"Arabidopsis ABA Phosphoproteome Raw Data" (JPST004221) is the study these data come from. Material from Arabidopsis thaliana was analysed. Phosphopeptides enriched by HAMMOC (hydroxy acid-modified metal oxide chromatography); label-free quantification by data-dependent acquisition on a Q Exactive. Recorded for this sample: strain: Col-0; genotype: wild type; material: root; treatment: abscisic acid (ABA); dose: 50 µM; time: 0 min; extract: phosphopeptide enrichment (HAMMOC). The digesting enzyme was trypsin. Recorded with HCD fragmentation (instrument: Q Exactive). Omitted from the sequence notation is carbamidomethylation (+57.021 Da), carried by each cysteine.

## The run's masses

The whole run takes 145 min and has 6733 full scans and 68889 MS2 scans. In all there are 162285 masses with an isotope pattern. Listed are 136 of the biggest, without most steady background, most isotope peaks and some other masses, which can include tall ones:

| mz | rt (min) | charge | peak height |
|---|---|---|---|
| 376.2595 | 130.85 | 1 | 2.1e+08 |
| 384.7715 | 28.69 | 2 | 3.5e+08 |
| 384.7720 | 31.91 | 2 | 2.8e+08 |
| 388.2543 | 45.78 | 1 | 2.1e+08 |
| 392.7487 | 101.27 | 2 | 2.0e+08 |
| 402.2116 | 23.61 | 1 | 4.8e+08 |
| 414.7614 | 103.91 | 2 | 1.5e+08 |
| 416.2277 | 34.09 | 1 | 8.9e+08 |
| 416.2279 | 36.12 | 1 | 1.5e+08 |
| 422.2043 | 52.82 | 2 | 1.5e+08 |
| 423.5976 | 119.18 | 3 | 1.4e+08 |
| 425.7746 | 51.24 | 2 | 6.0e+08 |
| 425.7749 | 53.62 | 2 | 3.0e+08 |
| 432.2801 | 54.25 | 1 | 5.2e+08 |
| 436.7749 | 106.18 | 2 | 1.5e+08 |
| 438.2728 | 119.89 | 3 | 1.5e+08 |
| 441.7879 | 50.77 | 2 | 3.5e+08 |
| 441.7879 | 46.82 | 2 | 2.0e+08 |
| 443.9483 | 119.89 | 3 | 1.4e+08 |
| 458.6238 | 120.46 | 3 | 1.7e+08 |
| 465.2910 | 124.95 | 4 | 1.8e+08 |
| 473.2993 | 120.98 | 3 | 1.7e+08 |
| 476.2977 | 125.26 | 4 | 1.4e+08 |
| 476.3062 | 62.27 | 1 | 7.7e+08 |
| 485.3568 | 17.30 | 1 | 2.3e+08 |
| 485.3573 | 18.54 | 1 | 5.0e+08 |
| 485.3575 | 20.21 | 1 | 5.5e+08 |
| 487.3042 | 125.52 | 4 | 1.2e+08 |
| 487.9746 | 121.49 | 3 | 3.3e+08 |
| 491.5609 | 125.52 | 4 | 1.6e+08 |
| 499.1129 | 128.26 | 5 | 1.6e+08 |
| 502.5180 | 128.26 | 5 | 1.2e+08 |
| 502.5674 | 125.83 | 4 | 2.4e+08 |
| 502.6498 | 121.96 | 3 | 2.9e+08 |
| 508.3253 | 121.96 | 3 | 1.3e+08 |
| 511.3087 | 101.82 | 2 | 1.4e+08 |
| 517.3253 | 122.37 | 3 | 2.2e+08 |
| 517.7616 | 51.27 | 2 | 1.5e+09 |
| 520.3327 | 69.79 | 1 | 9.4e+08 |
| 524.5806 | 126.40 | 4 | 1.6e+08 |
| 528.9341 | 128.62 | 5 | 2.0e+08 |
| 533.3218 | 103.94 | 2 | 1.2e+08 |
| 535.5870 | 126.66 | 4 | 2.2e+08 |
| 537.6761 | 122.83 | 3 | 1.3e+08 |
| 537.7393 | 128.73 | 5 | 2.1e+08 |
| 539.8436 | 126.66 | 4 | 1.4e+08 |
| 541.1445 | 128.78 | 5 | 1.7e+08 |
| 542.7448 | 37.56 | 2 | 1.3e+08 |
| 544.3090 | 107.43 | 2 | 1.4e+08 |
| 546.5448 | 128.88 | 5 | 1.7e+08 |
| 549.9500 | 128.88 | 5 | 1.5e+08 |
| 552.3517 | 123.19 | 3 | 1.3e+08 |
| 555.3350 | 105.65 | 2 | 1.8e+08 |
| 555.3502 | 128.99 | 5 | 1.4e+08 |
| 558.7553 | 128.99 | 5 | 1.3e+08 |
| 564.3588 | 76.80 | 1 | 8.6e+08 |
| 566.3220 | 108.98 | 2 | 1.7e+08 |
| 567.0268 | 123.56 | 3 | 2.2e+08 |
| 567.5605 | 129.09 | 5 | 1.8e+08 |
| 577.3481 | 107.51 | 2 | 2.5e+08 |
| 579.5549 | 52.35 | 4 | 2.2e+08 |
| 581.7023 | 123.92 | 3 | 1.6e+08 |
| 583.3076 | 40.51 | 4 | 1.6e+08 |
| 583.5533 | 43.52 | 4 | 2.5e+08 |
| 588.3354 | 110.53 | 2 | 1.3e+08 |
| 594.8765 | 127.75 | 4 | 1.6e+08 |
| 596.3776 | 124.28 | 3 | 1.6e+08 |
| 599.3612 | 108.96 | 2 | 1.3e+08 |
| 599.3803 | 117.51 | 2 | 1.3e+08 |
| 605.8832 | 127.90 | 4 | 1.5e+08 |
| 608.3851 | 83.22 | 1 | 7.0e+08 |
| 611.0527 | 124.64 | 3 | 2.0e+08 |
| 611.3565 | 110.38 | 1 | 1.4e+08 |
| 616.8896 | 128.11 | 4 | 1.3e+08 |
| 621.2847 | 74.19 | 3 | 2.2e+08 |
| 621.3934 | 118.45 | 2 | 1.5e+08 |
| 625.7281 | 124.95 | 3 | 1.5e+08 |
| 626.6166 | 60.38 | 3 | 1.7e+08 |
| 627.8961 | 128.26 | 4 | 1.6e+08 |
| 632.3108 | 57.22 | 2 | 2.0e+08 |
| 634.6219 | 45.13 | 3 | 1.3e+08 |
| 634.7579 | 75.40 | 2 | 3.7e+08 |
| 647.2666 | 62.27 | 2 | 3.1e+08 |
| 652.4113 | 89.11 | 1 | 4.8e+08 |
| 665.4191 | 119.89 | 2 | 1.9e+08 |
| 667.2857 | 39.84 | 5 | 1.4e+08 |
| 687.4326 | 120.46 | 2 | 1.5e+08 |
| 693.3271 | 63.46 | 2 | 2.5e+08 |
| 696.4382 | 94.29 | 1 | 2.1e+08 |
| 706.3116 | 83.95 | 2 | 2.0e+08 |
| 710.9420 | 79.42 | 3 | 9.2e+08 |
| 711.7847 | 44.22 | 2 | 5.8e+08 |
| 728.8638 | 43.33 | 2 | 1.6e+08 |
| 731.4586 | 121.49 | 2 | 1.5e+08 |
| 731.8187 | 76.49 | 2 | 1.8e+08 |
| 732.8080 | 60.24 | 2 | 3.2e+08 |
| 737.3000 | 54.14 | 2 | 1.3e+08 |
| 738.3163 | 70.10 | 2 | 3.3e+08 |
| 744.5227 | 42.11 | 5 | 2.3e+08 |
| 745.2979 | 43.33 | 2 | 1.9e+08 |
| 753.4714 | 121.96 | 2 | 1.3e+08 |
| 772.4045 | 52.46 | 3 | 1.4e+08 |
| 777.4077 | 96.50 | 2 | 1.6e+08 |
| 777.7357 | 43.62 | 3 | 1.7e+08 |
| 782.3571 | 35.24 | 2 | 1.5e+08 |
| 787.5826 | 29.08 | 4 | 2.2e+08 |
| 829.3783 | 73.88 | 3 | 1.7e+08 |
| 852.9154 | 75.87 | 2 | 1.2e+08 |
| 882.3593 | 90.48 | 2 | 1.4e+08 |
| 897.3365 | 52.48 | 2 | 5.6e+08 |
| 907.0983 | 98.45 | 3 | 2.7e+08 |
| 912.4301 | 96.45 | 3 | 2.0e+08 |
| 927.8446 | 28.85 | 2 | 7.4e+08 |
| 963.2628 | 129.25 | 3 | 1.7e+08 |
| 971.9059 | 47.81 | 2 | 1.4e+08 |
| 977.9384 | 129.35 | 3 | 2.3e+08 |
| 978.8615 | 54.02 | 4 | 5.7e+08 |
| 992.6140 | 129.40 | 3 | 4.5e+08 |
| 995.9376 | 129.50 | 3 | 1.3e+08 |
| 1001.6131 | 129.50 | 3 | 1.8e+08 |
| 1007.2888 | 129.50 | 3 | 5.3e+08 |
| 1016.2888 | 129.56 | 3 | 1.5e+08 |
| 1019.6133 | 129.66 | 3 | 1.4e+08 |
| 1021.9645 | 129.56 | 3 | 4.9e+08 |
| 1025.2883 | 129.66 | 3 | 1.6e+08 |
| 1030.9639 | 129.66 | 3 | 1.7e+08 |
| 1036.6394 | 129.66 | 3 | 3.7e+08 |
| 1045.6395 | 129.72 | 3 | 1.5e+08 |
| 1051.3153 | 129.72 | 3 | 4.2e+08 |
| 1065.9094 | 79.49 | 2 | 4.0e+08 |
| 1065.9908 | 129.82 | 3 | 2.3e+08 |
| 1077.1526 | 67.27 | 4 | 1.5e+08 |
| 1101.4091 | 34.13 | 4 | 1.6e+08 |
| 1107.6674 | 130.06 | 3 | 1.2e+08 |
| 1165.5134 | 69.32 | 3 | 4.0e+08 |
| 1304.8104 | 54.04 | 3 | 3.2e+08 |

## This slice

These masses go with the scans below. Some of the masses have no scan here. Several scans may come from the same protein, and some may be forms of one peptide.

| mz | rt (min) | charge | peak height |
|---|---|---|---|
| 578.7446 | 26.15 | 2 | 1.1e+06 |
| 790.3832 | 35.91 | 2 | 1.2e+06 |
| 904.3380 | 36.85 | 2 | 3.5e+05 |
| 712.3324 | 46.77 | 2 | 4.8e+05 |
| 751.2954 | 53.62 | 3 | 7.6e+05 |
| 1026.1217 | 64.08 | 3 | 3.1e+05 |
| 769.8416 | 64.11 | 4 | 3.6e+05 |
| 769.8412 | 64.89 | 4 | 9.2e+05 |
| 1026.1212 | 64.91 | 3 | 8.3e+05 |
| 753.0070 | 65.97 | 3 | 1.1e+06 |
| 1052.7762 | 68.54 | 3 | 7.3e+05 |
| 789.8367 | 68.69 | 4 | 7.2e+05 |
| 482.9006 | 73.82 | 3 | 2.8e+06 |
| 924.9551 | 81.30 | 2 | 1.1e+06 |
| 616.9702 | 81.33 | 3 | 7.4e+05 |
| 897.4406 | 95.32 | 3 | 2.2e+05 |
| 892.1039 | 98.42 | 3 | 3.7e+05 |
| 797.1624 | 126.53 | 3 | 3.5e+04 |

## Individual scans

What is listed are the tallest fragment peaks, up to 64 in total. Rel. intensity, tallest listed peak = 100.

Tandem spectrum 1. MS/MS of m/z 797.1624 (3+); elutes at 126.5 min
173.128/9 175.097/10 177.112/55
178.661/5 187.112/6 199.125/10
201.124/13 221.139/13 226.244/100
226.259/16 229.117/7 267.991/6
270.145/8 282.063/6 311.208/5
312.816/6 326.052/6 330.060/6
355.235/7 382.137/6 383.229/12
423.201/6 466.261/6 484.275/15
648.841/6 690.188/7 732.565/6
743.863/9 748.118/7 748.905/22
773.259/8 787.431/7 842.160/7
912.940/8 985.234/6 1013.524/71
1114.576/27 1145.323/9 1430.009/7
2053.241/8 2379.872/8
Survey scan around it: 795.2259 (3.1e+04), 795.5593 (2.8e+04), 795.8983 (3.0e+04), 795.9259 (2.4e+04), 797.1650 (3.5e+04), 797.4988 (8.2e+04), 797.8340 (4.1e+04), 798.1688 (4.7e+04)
Proposed peptide: no peptide assigned

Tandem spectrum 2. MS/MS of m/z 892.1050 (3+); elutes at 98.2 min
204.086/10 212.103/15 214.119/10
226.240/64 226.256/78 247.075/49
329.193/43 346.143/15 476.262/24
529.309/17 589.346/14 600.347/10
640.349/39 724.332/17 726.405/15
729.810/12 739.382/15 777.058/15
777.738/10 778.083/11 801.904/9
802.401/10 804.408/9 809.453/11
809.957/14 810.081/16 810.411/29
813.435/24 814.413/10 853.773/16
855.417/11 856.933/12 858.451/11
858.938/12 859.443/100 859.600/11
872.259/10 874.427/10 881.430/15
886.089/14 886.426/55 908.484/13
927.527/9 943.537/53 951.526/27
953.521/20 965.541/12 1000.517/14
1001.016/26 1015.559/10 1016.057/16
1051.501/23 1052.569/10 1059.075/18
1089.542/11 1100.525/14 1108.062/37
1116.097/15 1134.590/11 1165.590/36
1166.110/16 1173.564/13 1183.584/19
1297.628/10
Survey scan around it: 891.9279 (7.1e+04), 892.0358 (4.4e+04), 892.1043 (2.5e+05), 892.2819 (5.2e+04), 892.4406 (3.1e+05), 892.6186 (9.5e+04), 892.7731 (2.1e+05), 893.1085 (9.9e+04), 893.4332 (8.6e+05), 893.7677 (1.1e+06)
Proposed peptide: MDVNSQNAVLRS(ph)PQQLSHLFPGR (confidence 0.99)
Protein: Protein MEI2-like 1 (ML1, Q8W4I9)
Assignments: 329.19 is y3; 476.26 is y4; 589.35 is y5; 726.41 is y6; 813.44 is y7; 640.35 is y11^2; 801.90 is y13^2; 1000.52 is y17^2; 1108.06 is y19^2; 777.06 is y20^3; 810.08 is y21^3; 247.08 is b2; 346.14 is b3; 1173.56 is b20^2; 809.45 is y14-H3PO4^2; 951.53 is y17-H3PO4^2; 1015.56 is y18-H3PO4^2; 1059.08 is y19-H3PO4^2; 1116.10 is y20-H3PO4^2; 1297.63 is b12-H3PO4; 859.44 is precursor-H3PO4^3; 886.43 is precursor-NH3^3; 214.12 is internal-VN; 802.40 is y13^2 13C; 809.96 is y14-H3PO4^2 13C; 810.41 is y21^3 13C; 1001.02 is y17^2 13C; 1016.06 is y18-H3PO4^2 13C

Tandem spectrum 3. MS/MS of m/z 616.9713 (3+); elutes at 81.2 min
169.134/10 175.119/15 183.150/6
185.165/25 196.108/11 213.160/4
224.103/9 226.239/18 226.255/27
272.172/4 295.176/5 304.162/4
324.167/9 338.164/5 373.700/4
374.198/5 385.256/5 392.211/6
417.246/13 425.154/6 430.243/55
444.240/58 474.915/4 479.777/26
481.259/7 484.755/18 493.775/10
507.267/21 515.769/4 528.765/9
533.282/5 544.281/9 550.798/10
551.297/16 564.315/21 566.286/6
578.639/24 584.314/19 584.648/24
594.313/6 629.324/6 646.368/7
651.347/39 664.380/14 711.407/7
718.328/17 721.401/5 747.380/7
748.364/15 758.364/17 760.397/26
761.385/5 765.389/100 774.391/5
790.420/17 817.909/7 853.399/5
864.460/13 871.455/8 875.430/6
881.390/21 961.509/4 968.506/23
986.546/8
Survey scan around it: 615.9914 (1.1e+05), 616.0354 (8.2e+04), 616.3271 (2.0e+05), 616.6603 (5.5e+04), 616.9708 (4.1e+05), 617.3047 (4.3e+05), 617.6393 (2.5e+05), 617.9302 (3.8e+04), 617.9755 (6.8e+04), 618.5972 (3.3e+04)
Proposed peptide: VIHNSIGS(ph)PVNSFIER (confidence 0.99)
Protein: Protein MEI2-like 1 (ML1, Q8W4I9)
Assignments: 175.12 is y1; 304.16 is y2; 417.25 is y3; 564.32 is y4; 651.35 is y5; 765.39 is y6; 864.46 is y7; 961.51 is y8; 481.26 is y8^2; 213.16 is b2; 551.30 is b5; 664.38 is b6; 721.40 is b7; 747.38 is y6-H2O; 748.36 is y6-NH3; 515.77 is y9-H3PO4^2; 544.28 is y10-H3PO4^2; 533.28 is b5-H2O; 646.37 is b6-H2O; 790.42 is b8-H3PO4; 444.24 is b9-H3PO4^2; 986.55 is b10-H3PO4; 493.78 is b10-H3PO4^2; 550.80 is b11-H3PO4^2; 594.31 is b12-H3PO4^2; 185.17 is a2; 584.31 is precursor-H3PO4^3; 584.65 is precursor-H3PO4^3 13C

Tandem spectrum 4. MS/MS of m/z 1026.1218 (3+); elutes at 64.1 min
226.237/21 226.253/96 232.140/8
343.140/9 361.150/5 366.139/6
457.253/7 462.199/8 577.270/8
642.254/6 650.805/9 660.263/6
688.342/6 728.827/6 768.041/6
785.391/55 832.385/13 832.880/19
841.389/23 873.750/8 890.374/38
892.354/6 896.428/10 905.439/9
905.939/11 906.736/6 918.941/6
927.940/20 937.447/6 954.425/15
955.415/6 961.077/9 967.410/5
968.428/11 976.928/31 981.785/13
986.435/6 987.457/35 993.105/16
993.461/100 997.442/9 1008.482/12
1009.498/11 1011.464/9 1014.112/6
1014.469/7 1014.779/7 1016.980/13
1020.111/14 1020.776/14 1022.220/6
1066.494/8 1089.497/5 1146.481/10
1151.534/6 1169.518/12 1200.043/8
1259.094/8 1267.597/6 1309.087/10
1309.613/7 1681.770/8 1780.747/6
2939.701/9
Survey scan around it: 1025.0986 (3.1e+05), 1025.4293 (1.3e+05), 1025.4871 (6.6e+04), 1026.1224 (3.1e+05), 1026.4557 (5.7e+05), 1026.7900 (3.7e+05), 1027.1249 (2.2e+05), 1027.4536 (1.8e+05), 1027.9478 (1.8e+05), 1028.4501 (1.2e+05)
Proposed peptide: SSWTSESYQLKPQSS(ph)FSGSHPSGSPNAR (confidence 0.50); alternatively SSWTSESYQLKPQS(ph)SFSGSHPSGSPNAR (confidence 0.40)
Localization is not certain.
Protein: Protein MEI2-like 1 (ML1, Q8W4I9)
Assignments for the first candidate: 457.25 is y4; 688.34 is y7; 785.39 is y8; 1066.49 is y11; 577.27 is y12^2; 650.81 is y13^2; 890.37 is y17^2; 954.43 is y18^2; 1200.04 is y22^2; 361.15 is b3; 462.20 is b4; 1169.52 is b10; 1146.48 is b20^2; 728.83 is y15-H3PO4^2; 1681.77 is y17-H3PO4; 841.39 is y17-H3PO4^2; 1259.09 is y24-H3PO4^2; 1309.61 is y25-H3PO4^2; 343.14 is b3-H2O; 660.26 is b6-H2O; 993.46 is precursor-H3PO4^3; 1020.11 is precursor-H2O^3

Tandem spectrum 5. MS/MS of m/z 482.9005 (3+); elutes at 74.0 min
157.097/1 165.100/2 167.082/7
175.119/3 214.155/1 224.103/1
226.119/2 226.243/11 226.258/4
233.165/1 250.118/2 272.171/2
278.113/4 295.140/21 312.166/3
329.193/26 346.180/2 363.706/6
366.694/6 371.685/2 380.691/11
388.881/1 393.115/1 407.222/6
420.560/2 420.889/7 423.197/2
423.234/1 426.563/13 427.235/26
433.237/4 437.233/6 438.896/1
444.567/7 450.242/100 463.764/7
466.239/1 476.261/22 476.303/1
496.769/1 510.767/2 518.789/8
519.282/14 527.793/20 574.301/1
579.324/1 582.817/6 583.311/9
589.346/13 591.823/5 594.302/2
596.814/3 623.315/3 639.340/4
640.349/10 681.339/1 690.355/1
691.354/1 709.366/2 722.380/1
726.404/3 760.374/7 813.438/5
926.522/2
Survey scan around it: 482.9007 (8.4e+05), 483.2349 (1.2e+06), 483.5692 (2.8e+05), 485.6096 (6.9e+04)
Compared with scan 2, the neutral mass is about 1227.61 Da lighter. Shared peaks include scan 2's y3, y4, y5, y6, y7 and y11^2.
Proposed peptide: S(ph)PQQLSHLFPGR (confidence 0.99)
Protein: Protein MEI2-like 1 (ML1, Q8W4I9)
Assignments: 175.12 is y1; 329.19 is y3; 165.10 is y3^2; 476.26 is y4; 589.35 is y5; 726.40 is y6; 363.71 is y6^2; 813.44 is y7; 407.22 is y7^2; 926.52 is y8; 463.76 is y8^2; 527.79 is y9^2; 591.82 is y10^2; 640.35 is y11^2; 427.24 is y11^3; 393.12 is b3; 312.17 is y3-NH3; 518.79 is y9-H2O^2; 519.28 is y9-NH3^2; 582.82 is y10-H2O^2; 583.31 is y10-NH3^2; 167.08 is b2-H3PO4; 295.14 is b3-H3PO4; 423.20 is b4-H3PO4; 623.32 is b6-H3PO4; 760.37 is b7-H3PO4; 380.69 is b7-H3PO4^2; 437.23 is b8-H3PO4^2; 510.77 is b9-H3PO4^2; 450.24 is precursor-H3PO4^3; 226.12 is internal-PQ; 466.24 is internal-QLSH; 691.35 is internal-PQQLSH

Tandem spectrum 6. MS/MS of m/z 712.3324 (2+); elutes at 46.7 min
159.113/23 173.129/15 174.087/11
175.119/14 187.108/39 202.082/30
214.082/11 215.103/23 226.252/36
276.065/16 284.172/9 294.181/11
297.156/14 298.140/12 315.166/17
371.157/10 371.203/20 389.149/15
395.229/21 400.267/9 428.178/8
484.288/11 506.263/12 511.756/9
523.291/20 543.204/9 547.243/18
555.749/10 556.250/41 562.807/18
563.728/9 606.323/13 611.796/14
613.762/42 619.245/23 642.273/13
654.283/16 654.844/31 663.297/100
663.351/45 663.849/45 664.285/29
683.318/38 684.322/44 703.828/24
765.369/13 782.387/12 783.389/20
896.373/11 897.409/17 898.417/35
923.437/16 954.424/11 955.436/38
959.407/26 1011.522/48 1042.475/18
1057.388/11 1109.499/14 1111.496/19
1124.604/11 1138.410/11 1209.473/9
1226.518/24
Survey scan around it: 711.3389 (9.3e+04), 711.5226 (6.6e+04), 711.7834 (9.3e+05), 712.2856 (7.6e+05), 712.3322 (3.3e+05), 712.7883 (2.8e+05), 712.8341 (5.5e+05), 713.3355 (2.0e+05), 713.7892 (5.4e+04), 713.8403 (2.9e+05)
Proposed peptide: NSLGSSNS(ph)LLSHK (confidence 0.40); alternatively NSLGSS(ph)NSLLSHK (confidence 0.40); alternatively NSLGS(ph)SNSLLSHK (confidence 0.20)
Localization is not certain.
Protein: Probable carboxylesterase 11 (CXE11, Q9LK21)
Assignments for the first candidate: 284.17 is y2; 371.20 is y3; 484.29 is y4; 1109.50 is y10; 611.80 is y11^2; 202.08 is b2; 315.17 is b3; 1011.52 is y10-H3PO4; 506.26 is y10-H3PO4^2; 1124.60 is y11-H3PO4; 562.81 is y11-H3PO4^2; 606.32 is y12-H3PO4^2; 297.16 is b3-H2O; 298.14 is b3-NH3; 174.09 is a2

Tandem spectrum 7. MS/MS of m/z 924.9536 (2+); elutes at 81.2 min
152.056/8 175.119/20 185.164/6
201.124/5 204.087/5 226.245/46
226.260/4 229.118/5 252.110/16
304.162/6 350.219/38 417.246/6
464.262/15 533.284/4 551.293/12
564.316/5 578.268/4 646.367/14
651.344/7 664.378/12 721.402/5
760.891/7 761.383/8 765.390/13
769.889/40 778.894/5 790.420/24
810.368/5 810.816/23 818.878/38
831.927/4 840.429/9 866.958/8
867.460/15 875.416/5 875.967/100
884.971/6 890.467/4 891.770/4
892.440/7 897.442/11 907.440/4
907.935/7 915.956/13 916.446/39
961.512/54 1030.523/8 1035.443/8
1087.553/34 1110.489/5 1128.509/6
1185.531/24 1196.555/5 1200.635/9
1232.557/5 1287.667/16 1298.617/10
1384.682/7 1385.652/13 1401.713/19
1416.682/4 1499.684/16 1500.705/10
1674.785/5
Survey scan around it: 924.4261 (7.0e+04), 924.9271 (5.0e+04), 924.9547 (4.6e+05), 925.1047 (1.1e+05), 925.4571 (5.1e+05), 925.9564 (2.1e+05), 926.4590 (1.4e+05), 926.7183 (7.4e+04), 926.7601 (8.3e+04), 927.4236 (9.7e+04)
Same neutral mass as scan 3, in a different charge state and at about the same time. Recurring here: scan 3's b7, y1, y2, y3, y4, y5, y6 and y8.
Proposed peptide: VIHNSIGS(ph)PVNSFIER (confidence 0.99)
Protein: Protein MEI2-like 1 (ML1, Q8W4I9)
Assignments: 175.12 is y1; 304.16 is y2; 417.25 is y3; 564.32 is y4; 651.34 is y5; 765.39 is y6; 961.51 is y8; 1128.51 is y9; 1185.53 is y10; 1298.62 is y11; 1385.65 is y12; 1499.68 is y13; 818.88 is y14^2; 875.42 is y15^2; 350.22 is b3; 464.26 is b4; 551.29 is b5; 664.38 is b6; 721.40 is b7; 1674.79 is b15; 1030.52 is y9-H3PO4; 1110.49 is y9-H2O; 1087.55 is y10-H3PO4; 1200.64 is y11-H3PO4; 1287.67 is y12-H3PO4; 1401.71 is y13-H3PO4; 769.89 is y14-H3PO4^2; 810.37 is y14-NH3^2; 533.28 is b5-H2O; 646.37 is b6-H2O; 790.42 is b8-H3PO4; 185.16 is a2; 875.97 is precursor-H3PO4^2; 915.96 is precursor-H2O^2; 916.45 is precursor-NH3^2; 201.12 is internal-SI; 252.11 is internal-HN

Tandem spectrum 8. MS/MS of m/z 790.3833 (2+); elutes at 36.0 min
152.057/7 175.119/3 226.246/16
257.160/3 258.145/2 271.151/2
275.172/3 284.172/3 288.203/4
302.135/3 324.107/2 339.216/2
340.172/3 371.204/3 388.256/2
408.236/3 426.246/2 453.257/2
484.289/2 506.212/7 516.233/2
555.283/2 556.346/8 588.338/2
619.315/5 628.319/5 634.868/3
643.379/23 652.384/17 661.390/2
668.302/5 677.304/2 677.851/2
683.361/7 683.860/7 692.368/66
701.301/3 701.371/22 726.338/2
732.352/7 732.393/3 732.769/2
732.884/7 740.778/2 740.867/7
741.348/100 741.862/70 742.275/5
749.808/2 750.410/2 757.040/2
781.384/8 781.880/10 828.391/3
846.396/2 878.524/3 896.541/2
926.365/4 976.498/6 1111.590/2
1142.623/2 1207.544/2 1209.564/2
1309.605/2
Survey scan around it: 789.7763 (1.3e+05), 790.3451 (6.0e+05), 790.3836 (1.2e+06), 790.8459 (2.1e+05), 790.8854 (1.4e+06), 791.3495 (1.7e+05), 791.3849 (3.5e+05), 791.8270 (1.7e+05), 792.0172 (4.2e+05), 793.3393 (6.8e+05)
Proposed peptide: RNS(ph)LGSSNSLLSHK (confidence 0.80)
Protein: Probable carboxylesterase 11 (CXE11, Q9LK21), if the peptide is right
Assignments: 284.17 is y2; 371.20 is y3; 484.29 is y4; 1142.62 is y11; 1309.61 is y12; 271.15 is b2; 1209.56 is b11; 340.17 is b3-H3PO4; 453.26 is b4-H3PO4; 1111.59 is b11-H3PO4; 781.38 is precursor-H2O^2; 781.88 is precursor-H2O^2 13C

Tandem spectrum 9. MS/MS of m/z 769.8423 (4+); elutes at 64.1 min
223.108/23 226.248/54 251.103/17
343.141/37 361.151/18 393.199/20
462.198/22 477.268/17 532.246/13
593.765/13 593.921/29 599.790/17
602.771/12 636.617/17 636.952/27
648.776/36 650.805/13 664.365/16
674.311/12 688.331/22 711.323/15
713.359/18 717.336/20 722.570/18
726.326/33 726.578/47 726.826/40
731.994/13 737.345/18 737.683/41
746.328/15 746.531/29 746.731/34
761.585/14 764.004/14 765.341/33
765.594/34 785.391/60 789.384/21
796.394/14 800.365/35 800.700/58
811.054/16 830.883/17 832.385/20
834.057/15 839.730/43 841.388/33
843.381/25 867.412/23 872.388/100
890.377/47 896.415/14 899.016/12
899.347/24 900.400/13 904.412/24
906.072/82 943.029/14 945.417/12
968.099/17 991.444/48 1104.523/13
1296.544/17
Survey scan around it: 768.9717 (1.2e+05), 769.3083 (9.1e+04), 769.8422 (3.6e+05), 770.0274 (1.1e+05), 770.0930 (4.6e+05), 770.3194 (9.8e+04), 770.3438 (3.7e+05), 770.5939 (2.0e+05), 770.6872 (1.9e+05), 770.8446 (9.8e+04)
Proposed peptide: SSWTSESYQLKPQSS(ph)FSGSHPSGSPNAR (confidence 0.45); alternatively SSWTSESYQLKPQS(ph)SFSGSHPSGSPNAR (confidence 0.30); alternatively SSWTSESYQLKPQSSFS(ph)GSHPSGSPNAR (confidence 0.10)
Localization is not certain.
Protein: Protein MEI2-like 1 (ML1, Q8W4I9)
Assignments for the first candidate: 688.33 is y7; 785.39 is y8; 393.20 is y8^2; 650.81 is y13^2; 890.38 is y17^2; 593.92 is y17^3; 636.62 is y18^3; 674.31 is y19^3; 800.37 is y22^3; 843.38 is y23^3; 872.39 is y24^3; 906.07 is y25^3; 726.33 is y26^4; 361.15 is b3; 462.20 is b4; 841.39 is y17-H3PO4^2; 945.42 is y18-H2O^2; 343.14 is b3-H2O; 765.34 is precursor-H2O^4; 636.95 is y18^3 13C; 726.58 is y26^4 13C; 726.83 is y26^4 13C2; 765.59 is precursor-H2O^4 13C; 800.70 is y22^3 13C

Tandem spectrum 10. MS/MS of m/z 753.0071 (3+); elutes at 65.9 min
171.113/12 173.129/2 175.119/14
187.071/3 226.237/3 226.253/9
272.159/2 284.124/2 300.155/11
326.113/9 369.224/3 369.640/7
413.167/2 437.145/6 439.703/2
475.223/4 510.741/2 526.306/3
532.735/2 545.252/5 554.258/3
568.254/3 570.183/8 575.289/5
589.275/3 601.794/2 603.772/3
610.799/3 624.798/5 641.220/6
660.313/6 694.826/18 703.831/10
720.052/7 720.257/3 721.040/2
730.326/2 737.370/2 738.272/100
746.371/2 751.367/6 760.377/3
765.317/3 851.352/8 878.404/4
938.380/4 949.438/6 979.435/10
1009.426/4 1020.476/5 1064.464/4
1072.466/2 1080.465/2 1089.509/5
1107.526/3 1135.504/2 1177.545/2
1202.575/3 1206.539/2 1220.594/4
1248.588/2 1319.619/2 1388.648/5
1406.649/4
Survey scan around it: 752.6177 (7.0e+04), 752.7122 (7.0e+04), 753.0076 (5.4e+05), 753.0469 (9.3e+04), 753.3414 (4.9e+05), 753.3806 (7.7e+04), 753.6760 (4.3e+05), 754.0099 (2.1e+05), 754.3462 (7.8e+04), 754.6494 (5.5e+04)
Proposed peptide: unidentified

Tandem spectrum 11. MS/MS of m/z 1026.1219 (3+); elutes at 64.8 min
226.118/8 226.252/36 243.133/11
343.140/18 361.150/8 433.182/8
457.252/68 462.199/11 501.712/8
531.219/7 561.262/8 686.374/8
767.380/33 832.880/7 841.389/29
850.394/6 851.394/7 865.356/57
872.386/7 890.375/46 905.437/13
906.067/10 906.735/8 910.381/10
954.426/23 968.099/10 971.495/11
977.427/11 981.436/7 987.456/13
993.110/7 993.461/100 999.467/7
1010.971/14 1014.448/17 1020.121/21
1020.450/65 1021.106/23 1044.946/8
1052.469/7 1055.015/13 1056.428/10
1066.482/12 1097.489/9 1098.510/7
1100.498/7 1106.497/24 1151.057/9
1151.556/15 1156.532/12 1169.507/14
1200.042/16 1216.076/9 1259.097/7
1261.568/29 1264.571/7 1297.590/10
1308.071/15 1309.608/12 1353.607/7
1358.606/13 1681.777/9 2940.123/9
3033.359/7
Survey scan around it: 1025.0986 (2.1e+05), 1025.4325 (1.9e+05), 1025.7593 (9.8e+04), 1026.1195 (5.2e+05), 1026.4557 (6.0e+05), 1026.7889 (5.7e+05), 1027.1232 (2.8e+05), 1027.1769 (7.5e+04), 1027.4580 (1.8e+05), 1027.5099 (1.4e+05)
Proposed peptide: SSWTSESYQLKPQSSFSGSHPSGS(ph)PNAR (confidence 0.85)
Protein: Protein MEI2-like 1 (ML1, Q8W4I9)
Assignments: 457.25 is y4; 865.36 is y8; 433.18 is y8^2; 501.71 is y9^2; 890.38 is y17^2; 954.43 is y18^2; 1010.97 is y19^2; 1156.53 is y21^2; 1200.04 is y22^2; 1264.57 is y23^2; 1308.07 is y24^2; 1358.61 is y25^2; 906.07 is y25^3; 968.10 is y26^3; 361.15 is b3; 462.20 is b4; 1056.43 is b9; 1169.51 is b10; 1297.59 is b11; 1106.50 is b20^2; 767.38 is y8-H3PO4; 1681.78 is y17-H3PO4; 841.39 is y17-H3PO4^2; 905.44 is y18-H3PO4^2; 1066.48 is y20-NH3^2; 1151.06 is y22-H3PO4^2; 1259.10 is y24-H3PO4^2; 1309.61 is y25-H3PO4^2; 343.14 is b3-H2O; 531.22 is b5-H2O; 1097.49 is b20-H2O^2; 1261.57 is b24-H3PO4^2; 993.46 is precursor-H3PO4^3; 1020.12 is precursor-H2O^3; 1020.45 is precursor-NH3^3; 226.12 is internal-PQ; 1151.56 is y22-H3PO4^2 13C

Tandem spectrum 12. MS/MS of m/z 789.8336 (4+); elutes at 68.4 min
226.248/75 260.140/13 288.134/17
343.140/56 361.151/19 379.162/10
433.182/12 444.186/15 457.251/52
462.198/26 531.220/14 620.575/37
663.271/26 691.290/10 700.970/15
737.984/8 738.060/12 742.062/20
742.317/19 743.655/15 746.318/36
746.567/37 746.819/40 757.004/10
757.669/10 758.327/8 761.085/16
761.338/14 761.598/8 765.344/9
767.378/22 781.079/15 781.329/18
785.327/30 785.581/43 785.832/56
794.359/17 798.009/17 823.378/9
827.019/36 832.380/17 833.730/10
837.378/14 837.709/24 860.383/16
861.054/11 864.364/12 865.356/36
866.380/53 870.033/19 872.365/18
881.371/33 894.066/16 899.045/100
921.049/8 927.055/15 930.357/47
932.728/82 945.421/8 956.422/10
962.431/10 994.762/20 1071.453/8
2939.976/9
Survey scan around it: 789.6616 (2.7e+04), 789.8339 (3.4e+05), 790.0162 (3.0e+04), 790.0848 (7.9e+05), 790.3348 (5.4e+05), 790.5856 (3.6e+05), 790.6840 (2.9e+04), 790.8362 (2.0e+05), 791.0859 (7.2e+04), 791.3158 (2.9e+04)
Proposed peptide: SSWTSESYQLKPQSSFS(ph)GSHPSGS(ph)PNAR (confidence 0.30); alternatively SSWTSESYQLKPQSS(ph)FSGSHPSGS(ph)PNAR (confidence 0.25); alternatively SSWTSESYQLKPQS(ph)SFSGSHPSGS(ph)PNAR (confidence 0.10); alternatively SSWTSESYQLKPQSSFSGS(ph)HPSGS(ph)PNAR (confidence 0.10)
Localization is not certain.
Protein: Protein MEI2-like 1 (ML1, Q8W4I9), if the peptide is right
Assignments for the first candidate: 457.25 is y4; 865.36 is y8; 433.18 is y8^2; 930.36 is y17^2; 620.58 is y17^3; 663.27 is y18^3; 700.97 is y19^3; 743.66 is y20^3; 798.01 is y21^3; 827.02 is y22^3; 870.03 is y23^3; 899.05 is y24^3; 932.73 is y25^3; 994.76 is y26^3; 746.32 is y26^4; 361.15 is b3; 462.20 is b4; 767.38 is y8-H3PO4; 881.37 is y17-H3PO4^2; 945.42 is y18-H3PO4^2; 343.14 is b3-H2O; 444.19 is b4-H2O; 531.22 is b5-H2O; 765.34 is precursor-H3PO4^4; 785.33 is precursor-H2O^4; 785.58 is precursor-NH3^4; 260.14 is internal-WT-CO; 288.13 is internal-WT; 379.16 is internal-SYQ; 746.57 is y26^4 13C; 746.82 is y26^4 13C2; 785.83 is precursor-NH3^4 13C

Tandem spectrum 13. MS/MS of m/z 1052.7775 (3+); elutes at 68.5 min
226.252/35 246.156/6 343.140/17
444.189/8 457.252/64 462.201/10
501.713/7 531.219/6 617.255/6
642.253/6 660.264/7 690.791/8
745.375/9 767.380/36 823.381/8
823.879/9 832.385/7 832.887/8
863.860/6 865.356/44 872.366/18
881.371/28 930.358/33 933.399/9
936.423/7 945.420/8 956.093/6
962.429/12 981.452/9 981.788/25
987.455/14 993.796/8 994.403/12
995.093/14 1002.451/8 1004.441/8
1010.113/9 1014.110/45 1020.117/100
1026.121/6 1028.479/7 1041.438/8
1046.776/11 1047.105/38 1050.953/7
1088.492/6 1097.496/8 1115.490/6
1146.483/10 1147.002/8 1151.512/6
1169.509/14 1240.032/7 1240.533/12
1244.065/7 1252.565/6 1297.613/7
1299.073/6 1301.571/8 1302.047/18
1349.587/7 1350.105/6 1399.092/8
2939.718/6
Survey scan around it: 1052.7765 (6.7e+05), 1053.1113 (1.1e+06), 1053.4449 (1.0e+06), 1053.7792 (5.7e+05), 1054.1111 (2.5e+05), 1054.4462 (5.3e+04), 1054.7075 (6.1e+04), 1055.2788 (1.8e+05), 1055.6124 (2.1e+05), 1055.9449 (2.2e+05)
Relative to scan 11, the neutral mass is about 79.97 Da heavier. Recurring here: that scan's b4, b10, b11, y4, y8 and y9^2. Shifted by that mass, divided by the ion's charge: scan 11's y17^2 to 930.36, y18^2 to 994.40, y19^2 to 1050.95, y22^2 to 1240.03.
Proposed peptide: SSWTSESYQLKPQSS(ph)FSGSHPSGS(ph)PNAR (confidence 0.50); alternatively SSWTSESYQLKPQS(ph)SFSGSHPSGS(ph)PNAR (confidence 0.30)
Localization is not certain.
Protein: Protein MEI2-like 1 (ML1, Q8W4I9), if the peptide is right
Assignments for the first candidate: 246.16 is y2; 457.25 is y4; 865.36 is y8; 501.71 is y9^2; 1146.48 is y11; 617.26 is y12^2; 690.79 is y13^2; 930.36 is y17^2; 994.40 is y18^2; 1050.95 is y19^2; 1240.03 is y22^2; 462.20 is b4; 1169.51 is b10; 1297.61 is b11; 962.43 is b16^2; 767.38 is y8-H3PO4; 881.37 is y17-H3PO4^2; 945.42 is y18-H3PO4^2; 1299.07 is y24-H3PO4^2; 1349.59 is y25-H3PO4^2; 343.14 is b3-H2O; 444.19 is b4-H2O; 531.22 is b5-H2O; 660.26 is b6-H2O; 1151.51 is b10-H2O; 1097.50 is b20-H3PO4^2; 1301.57 is b24-H3PO4^2; 1020.12 is precursor-H3PO4^3; 1046.78 is precursor-H2O^3; 1047.11 is precursor-NH3^3; 1240.53 is y22^2 13C

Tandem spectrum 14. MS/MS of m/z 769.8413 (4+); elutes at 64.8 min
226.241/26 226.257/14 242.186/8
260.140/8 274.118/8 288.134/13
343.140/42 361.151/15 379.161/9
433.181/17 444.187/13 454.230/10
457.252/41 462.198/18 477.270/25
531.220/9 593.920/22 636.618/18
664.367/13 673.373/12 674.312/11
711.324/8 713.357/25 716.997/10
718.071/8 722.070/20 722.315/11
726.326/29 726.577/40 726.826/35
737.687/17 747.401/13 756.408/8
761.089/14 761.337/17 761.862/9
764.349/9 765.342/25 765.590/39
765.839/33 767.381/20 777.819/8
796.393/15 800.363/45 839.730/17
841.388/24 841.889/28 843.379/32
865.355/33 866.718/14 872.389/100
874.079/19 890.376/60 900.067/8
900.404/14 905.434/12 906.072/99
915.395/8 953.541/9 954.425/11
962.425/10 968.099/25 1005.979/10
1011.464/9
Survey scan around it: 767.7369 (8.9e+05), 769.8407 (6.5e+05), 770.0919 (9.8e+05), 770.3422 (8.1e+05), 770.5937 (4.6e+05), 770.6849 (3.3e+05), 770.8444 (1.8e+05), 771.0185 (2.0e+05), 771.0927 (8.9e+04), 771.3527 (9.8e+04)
The same neutral mass as scan 11, in a different charge state and at about the same time. Shared peaks include scan 11's b3, b4, y4, y8, y8^2, y17^2, y18^2 and y25^3.
Proposed peptide: SSWTSESYQLKPQSSFSGSHPSGS(ph)PNAR (confidence 0.75); alternatively SSWTSESYQLKPQSSFSGSHPS(ph)GSPNAR (confidence 0.15)
Localization is not certain.
Protein: Protein MEI2-like 1 (ML1, Q8W4I9)
Assignments for the first candidate: 457.25 is y4; 865.36 is y8; 433.18 is y8^2; 777.82 is y15^2; 890.38 is y17^2; 593.92 is y17^3; 954.43 is y18^2; 636.62 is y18^3; 674.31 is y19^3; 717.00 is y20^3; 800.36 is y22^3; 843.38 is y23^3; 872.39 is y24^3; 906.07 is y25^3; 726.33 is y26^4; 361.15 is b3; 462.20 is b4; 761.86 is b13^2; 767.38 is y8-H3PO4; 841.39 is y17-H3PO4^2; 905.43 is y18-H3PO4^2; 343.14 is b3-H2O; 444.19 is b4-H2O; 531.22 is b5-H2O; 765.34 is precursor-H2O^4; 765.59 is precursor-NH3^4; 242.19 is internal-LK; 260.14 is internal-WT-CO; 274.12 is internal-SW; 288.13 is internal-WT; 379.16 is internal-SYQ; 726.58 is y26^4 13C; 726.83 is y26^4 13C2; 765.84 is precursor-NH3^4 13C; 841.89 is y17-H3PO4^2 13C

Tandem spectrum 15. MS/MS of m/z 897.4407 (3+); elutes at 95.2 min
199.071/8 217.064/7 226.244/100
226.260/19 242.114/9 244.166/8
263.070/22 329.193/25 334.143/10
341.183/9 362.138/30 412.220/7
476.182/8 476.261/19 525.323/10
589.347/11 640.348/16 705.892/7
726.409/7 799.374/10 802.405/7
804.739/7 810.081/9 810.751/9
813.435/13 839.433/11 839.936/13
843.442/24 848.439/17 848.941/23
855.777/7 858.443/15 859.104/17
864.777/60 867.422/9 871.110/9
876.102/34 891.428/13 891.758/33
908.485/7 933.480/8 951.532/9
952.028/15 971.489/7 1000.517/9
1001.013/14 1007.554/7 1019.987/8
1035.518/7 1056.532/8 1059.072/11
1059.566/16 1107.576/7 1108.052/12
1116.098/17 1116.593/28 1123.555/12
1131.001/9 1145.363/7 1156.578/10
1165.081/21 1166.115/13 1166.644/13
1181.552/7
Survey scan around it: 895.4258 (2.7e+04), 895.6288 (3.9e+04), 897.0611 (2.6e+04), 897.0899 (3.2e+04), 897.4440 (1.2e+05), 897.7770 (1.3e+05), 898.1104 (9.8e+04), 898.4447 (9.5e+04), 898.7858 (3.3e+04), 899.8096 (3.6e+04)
Compared with scan 2, the neutral mass is about 16.01 Da heavier. Shared peaks include that scan's y4, y5, y6, y7, y11^2, y17^2, y19^2 and y21^3. Moved by the same mass, divided by the ion's charge: scan 2's b20^2 to 1181.55.
Proposed peptide: M(ox)DVNSQNAVLRS(ph)PQQLSHLFPGR (confidence 0.90)
Protein: Protein MEI2-like 1 (ML1, Q8W4I9)
Assignments: 329.19 is y3; 476.26 is y4; 589.35 is y5; 726.41 is y6; 813.44 is y7; 640.35 is y11^2; 858.44 is y14^2; 1000.52 is y17^2; 1108.05 is y19^2; 1165.08 is y20^2; 810.08 is y21^3; 263.07 is b2; 362.14 is b3; 476.18 is b4; 1181.55 is b20^2; 951.53 is y17-H3PO4^2; 1059.07 is y19-H3PO4^2; 1116.10 is y20-H3PO4^2; 1156.58 is y20-NH3^2; 199.07 is b2-CH4SO; 334.14 is a3; 864.78 is precursor-H3PO4^3; 876.10 is precursor-CH4SO^3; 891.43 is precursor-H2O^3; 891.76 is precursor-NH3^3; 952.03 is y17-H3PO4^2 13C; 1001.01 is y17^2 13C; 1059.57 is y19-H3PO4^2 13C; 1116.59 is y20-H3PO4^2 13C

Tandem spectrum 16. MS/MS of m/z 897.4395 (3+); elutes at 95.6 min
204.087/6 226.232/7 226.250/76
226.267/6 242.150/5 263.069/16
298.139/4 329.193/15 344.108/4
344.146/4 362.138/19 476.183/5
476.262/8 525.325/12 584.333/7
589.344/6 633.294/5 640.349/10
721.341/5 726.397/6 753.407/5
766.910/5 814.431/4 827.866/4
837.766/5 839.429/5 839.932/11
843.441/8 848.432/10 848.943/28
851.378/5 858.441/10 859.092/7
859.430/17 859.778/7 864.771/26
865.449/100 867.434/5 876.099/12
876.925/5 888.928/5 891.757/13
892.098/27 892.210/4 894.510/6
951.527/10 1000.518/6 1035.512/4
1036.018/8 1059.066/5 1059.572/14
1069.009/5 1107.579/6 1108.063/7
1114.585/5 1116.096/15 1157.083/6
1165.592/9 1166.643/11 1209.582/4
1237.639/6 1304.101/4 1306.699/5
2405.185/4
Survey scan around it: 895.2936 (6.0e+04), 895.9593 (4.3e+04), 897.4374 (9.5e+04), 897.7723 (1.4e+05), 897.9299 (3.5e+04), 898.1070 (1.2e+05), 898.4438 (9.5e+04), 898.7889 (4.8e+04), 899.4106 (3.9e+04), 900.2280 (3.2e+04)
The same precursor as scan 15 and at about the same time. The peaks in common include that scan's y3, y4, y5, y6, y11^2, y14^2, y17^2 and y19^2.
Proposed peptide: M(ox)DVNSQNAVLRS(ph)PQQLSHLFPGR (confidence 0.85)
Protein: Protein MEI2-like 1 (ML1, Q8W4I9)
Assignments: 329.19 is y3; 476.26 is y4; 589.34 is y5; 726.40 is y6; 640.35 is y11^2; 858.44 is y14^2; 1000.52 is y17^2; 1108.06 is y19^2; 263.07 is b2; 362.14 is b3; 476.18 is b4; 894.51 is y16-H3PO4^2; 951.53 is y17-H3PO4^2; 1059.07 is y19-H3PO4^2; 1116.10 is y20-H3PO4^2; 298.14 is b3-CH4SO; 864.77 is precursor-H3PO4^3; 876.10 is precursor-CH4SO^3; 891.76 is precursor-NH3^3; 892.10 is precursor-NH3^3 13C

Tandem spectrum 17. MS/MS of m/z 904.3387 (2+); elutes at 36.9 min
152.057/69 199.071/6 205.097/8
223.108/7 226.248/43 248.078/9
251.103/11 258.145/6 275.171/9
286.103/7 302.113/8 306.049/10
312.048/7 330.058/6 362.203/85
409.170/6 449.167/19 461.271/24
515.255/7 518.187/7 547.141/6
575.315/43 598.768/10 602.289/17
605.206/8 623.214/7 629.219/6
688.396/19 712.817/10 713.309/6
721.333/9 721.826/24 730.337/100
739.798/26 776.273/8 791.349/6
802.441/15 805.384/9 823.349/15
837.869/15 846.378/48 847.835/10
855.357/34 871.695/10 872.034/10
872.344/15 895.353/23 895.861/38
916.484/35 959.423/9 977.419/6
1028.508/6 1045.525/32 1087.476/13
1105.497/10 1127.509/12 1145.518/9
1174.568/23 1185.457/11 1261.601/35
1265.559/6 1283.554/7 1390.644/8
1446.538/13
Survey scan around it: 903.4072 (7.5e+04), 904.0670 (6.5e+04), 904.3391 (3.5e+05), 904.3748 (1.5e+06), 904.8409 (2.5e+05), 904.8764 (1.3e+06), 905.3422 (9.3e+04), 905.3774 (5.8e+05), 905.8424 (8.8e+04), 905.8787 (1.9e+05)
Proposed peptide: SPM(ox)GSM(ox)PGS(ph)FDSPNER (confidence 0.25); alternatively SPM(ox)GSM(ox)PGSFDS(ph)PNER (confidence 0.20); alternatively S(ph)PM(ox)GSM(ox)PGSFDSPNER (confidence 0.10)
Localization is not certain.
Protein: Protein MEI2-like 1 (ML1, Q8W4I9), if the peptide is right
Assignments for the first candidate: 515.26 is y4; 602.29 is y5; 1185.46 is y10; 623.21 is b6; 846.38 is y7-H2O; 1087.48 is y10-H3PO4; 605.21 is b6-H2O; 855.36 is precursor-H3PO4^2; 872.34 is precursor-CH4SO^2

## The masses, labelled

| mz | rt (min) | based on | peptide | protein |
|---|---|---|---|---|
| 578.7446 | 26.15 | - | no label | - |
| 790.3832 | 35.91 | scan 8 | RNS(ph)LGSSNSLLSHK (uncertain) | CXE11, if the peptide is right |
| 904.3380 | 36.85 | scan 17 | SPM(ox)GSM(ox)PGS(ph)FDSPNER (only a guess) | ML1, if the peptide is right |
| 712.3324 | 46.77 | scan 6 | NSLGSSNS(ph)LLSHK (site uncertain) | CXE11 |
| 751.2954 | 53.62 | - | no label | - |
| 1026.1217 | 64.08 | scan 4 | SSWTSESYQLKPQSS(ph)FSGSHPSGSPNAR (site uncertain) | ML1 |
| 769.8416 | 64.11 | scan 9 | SSWTSESYQLKPQSS(ph)FSGSHPSGSPNAR (site uncertain) | ML1 |
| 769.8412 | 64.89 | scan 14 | SSWTSESYQLKPQSSFSGSHPSGS(ph)PNAR (site uncertain) | ML1 |
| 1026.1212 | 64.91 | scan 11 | SSWTSESYQLKPQSSFSGSHPSGS(ph)PNAR | ML1 |
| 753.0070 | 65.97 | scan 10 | no label | - |
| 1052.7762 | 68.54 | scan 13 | SSWTSESYQLKPQSS(ph)FSGSHPSGS(ph)PNAR (uncertain) | ML1, if the peptide is right |
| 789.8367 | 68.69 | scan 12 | SSWTSESYQLKPQSSFS(ph)GSHPSGS(ph)PNAR (only a guess) | ML1, if the peptide is right |
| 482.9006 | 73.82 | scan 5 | S(ph)PQQLSHLFPGR | ML1 |
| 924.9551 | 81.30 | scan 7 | VIHNSIGS(ph)PVNSFIER | ML1 |
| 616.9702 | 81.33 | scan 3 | VIHNSIGS(ph)PVNSFIER | ML1 |
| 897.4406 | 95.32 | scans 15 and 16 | M(ox)DVNSQNAVLRS(ph)PQQLSHLFPGR | ML1 |
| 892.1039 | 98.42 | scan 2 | MDVNSQNAVLRS(ph)PQQLSHLFPGR | ML1 |
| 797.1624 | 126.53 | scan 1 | no label | - |

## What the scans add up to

- Scans 2, 3, 4, 5, 7, 9, 11, 14, 15 and 16: 4 peptides of Protein MEI2-like 1 (ML1, Q8W4I9). These scans cover residues 53-80, 426-441 and 670-692 of its 915 residues. Scans 12, 13 and 17 may belong here too.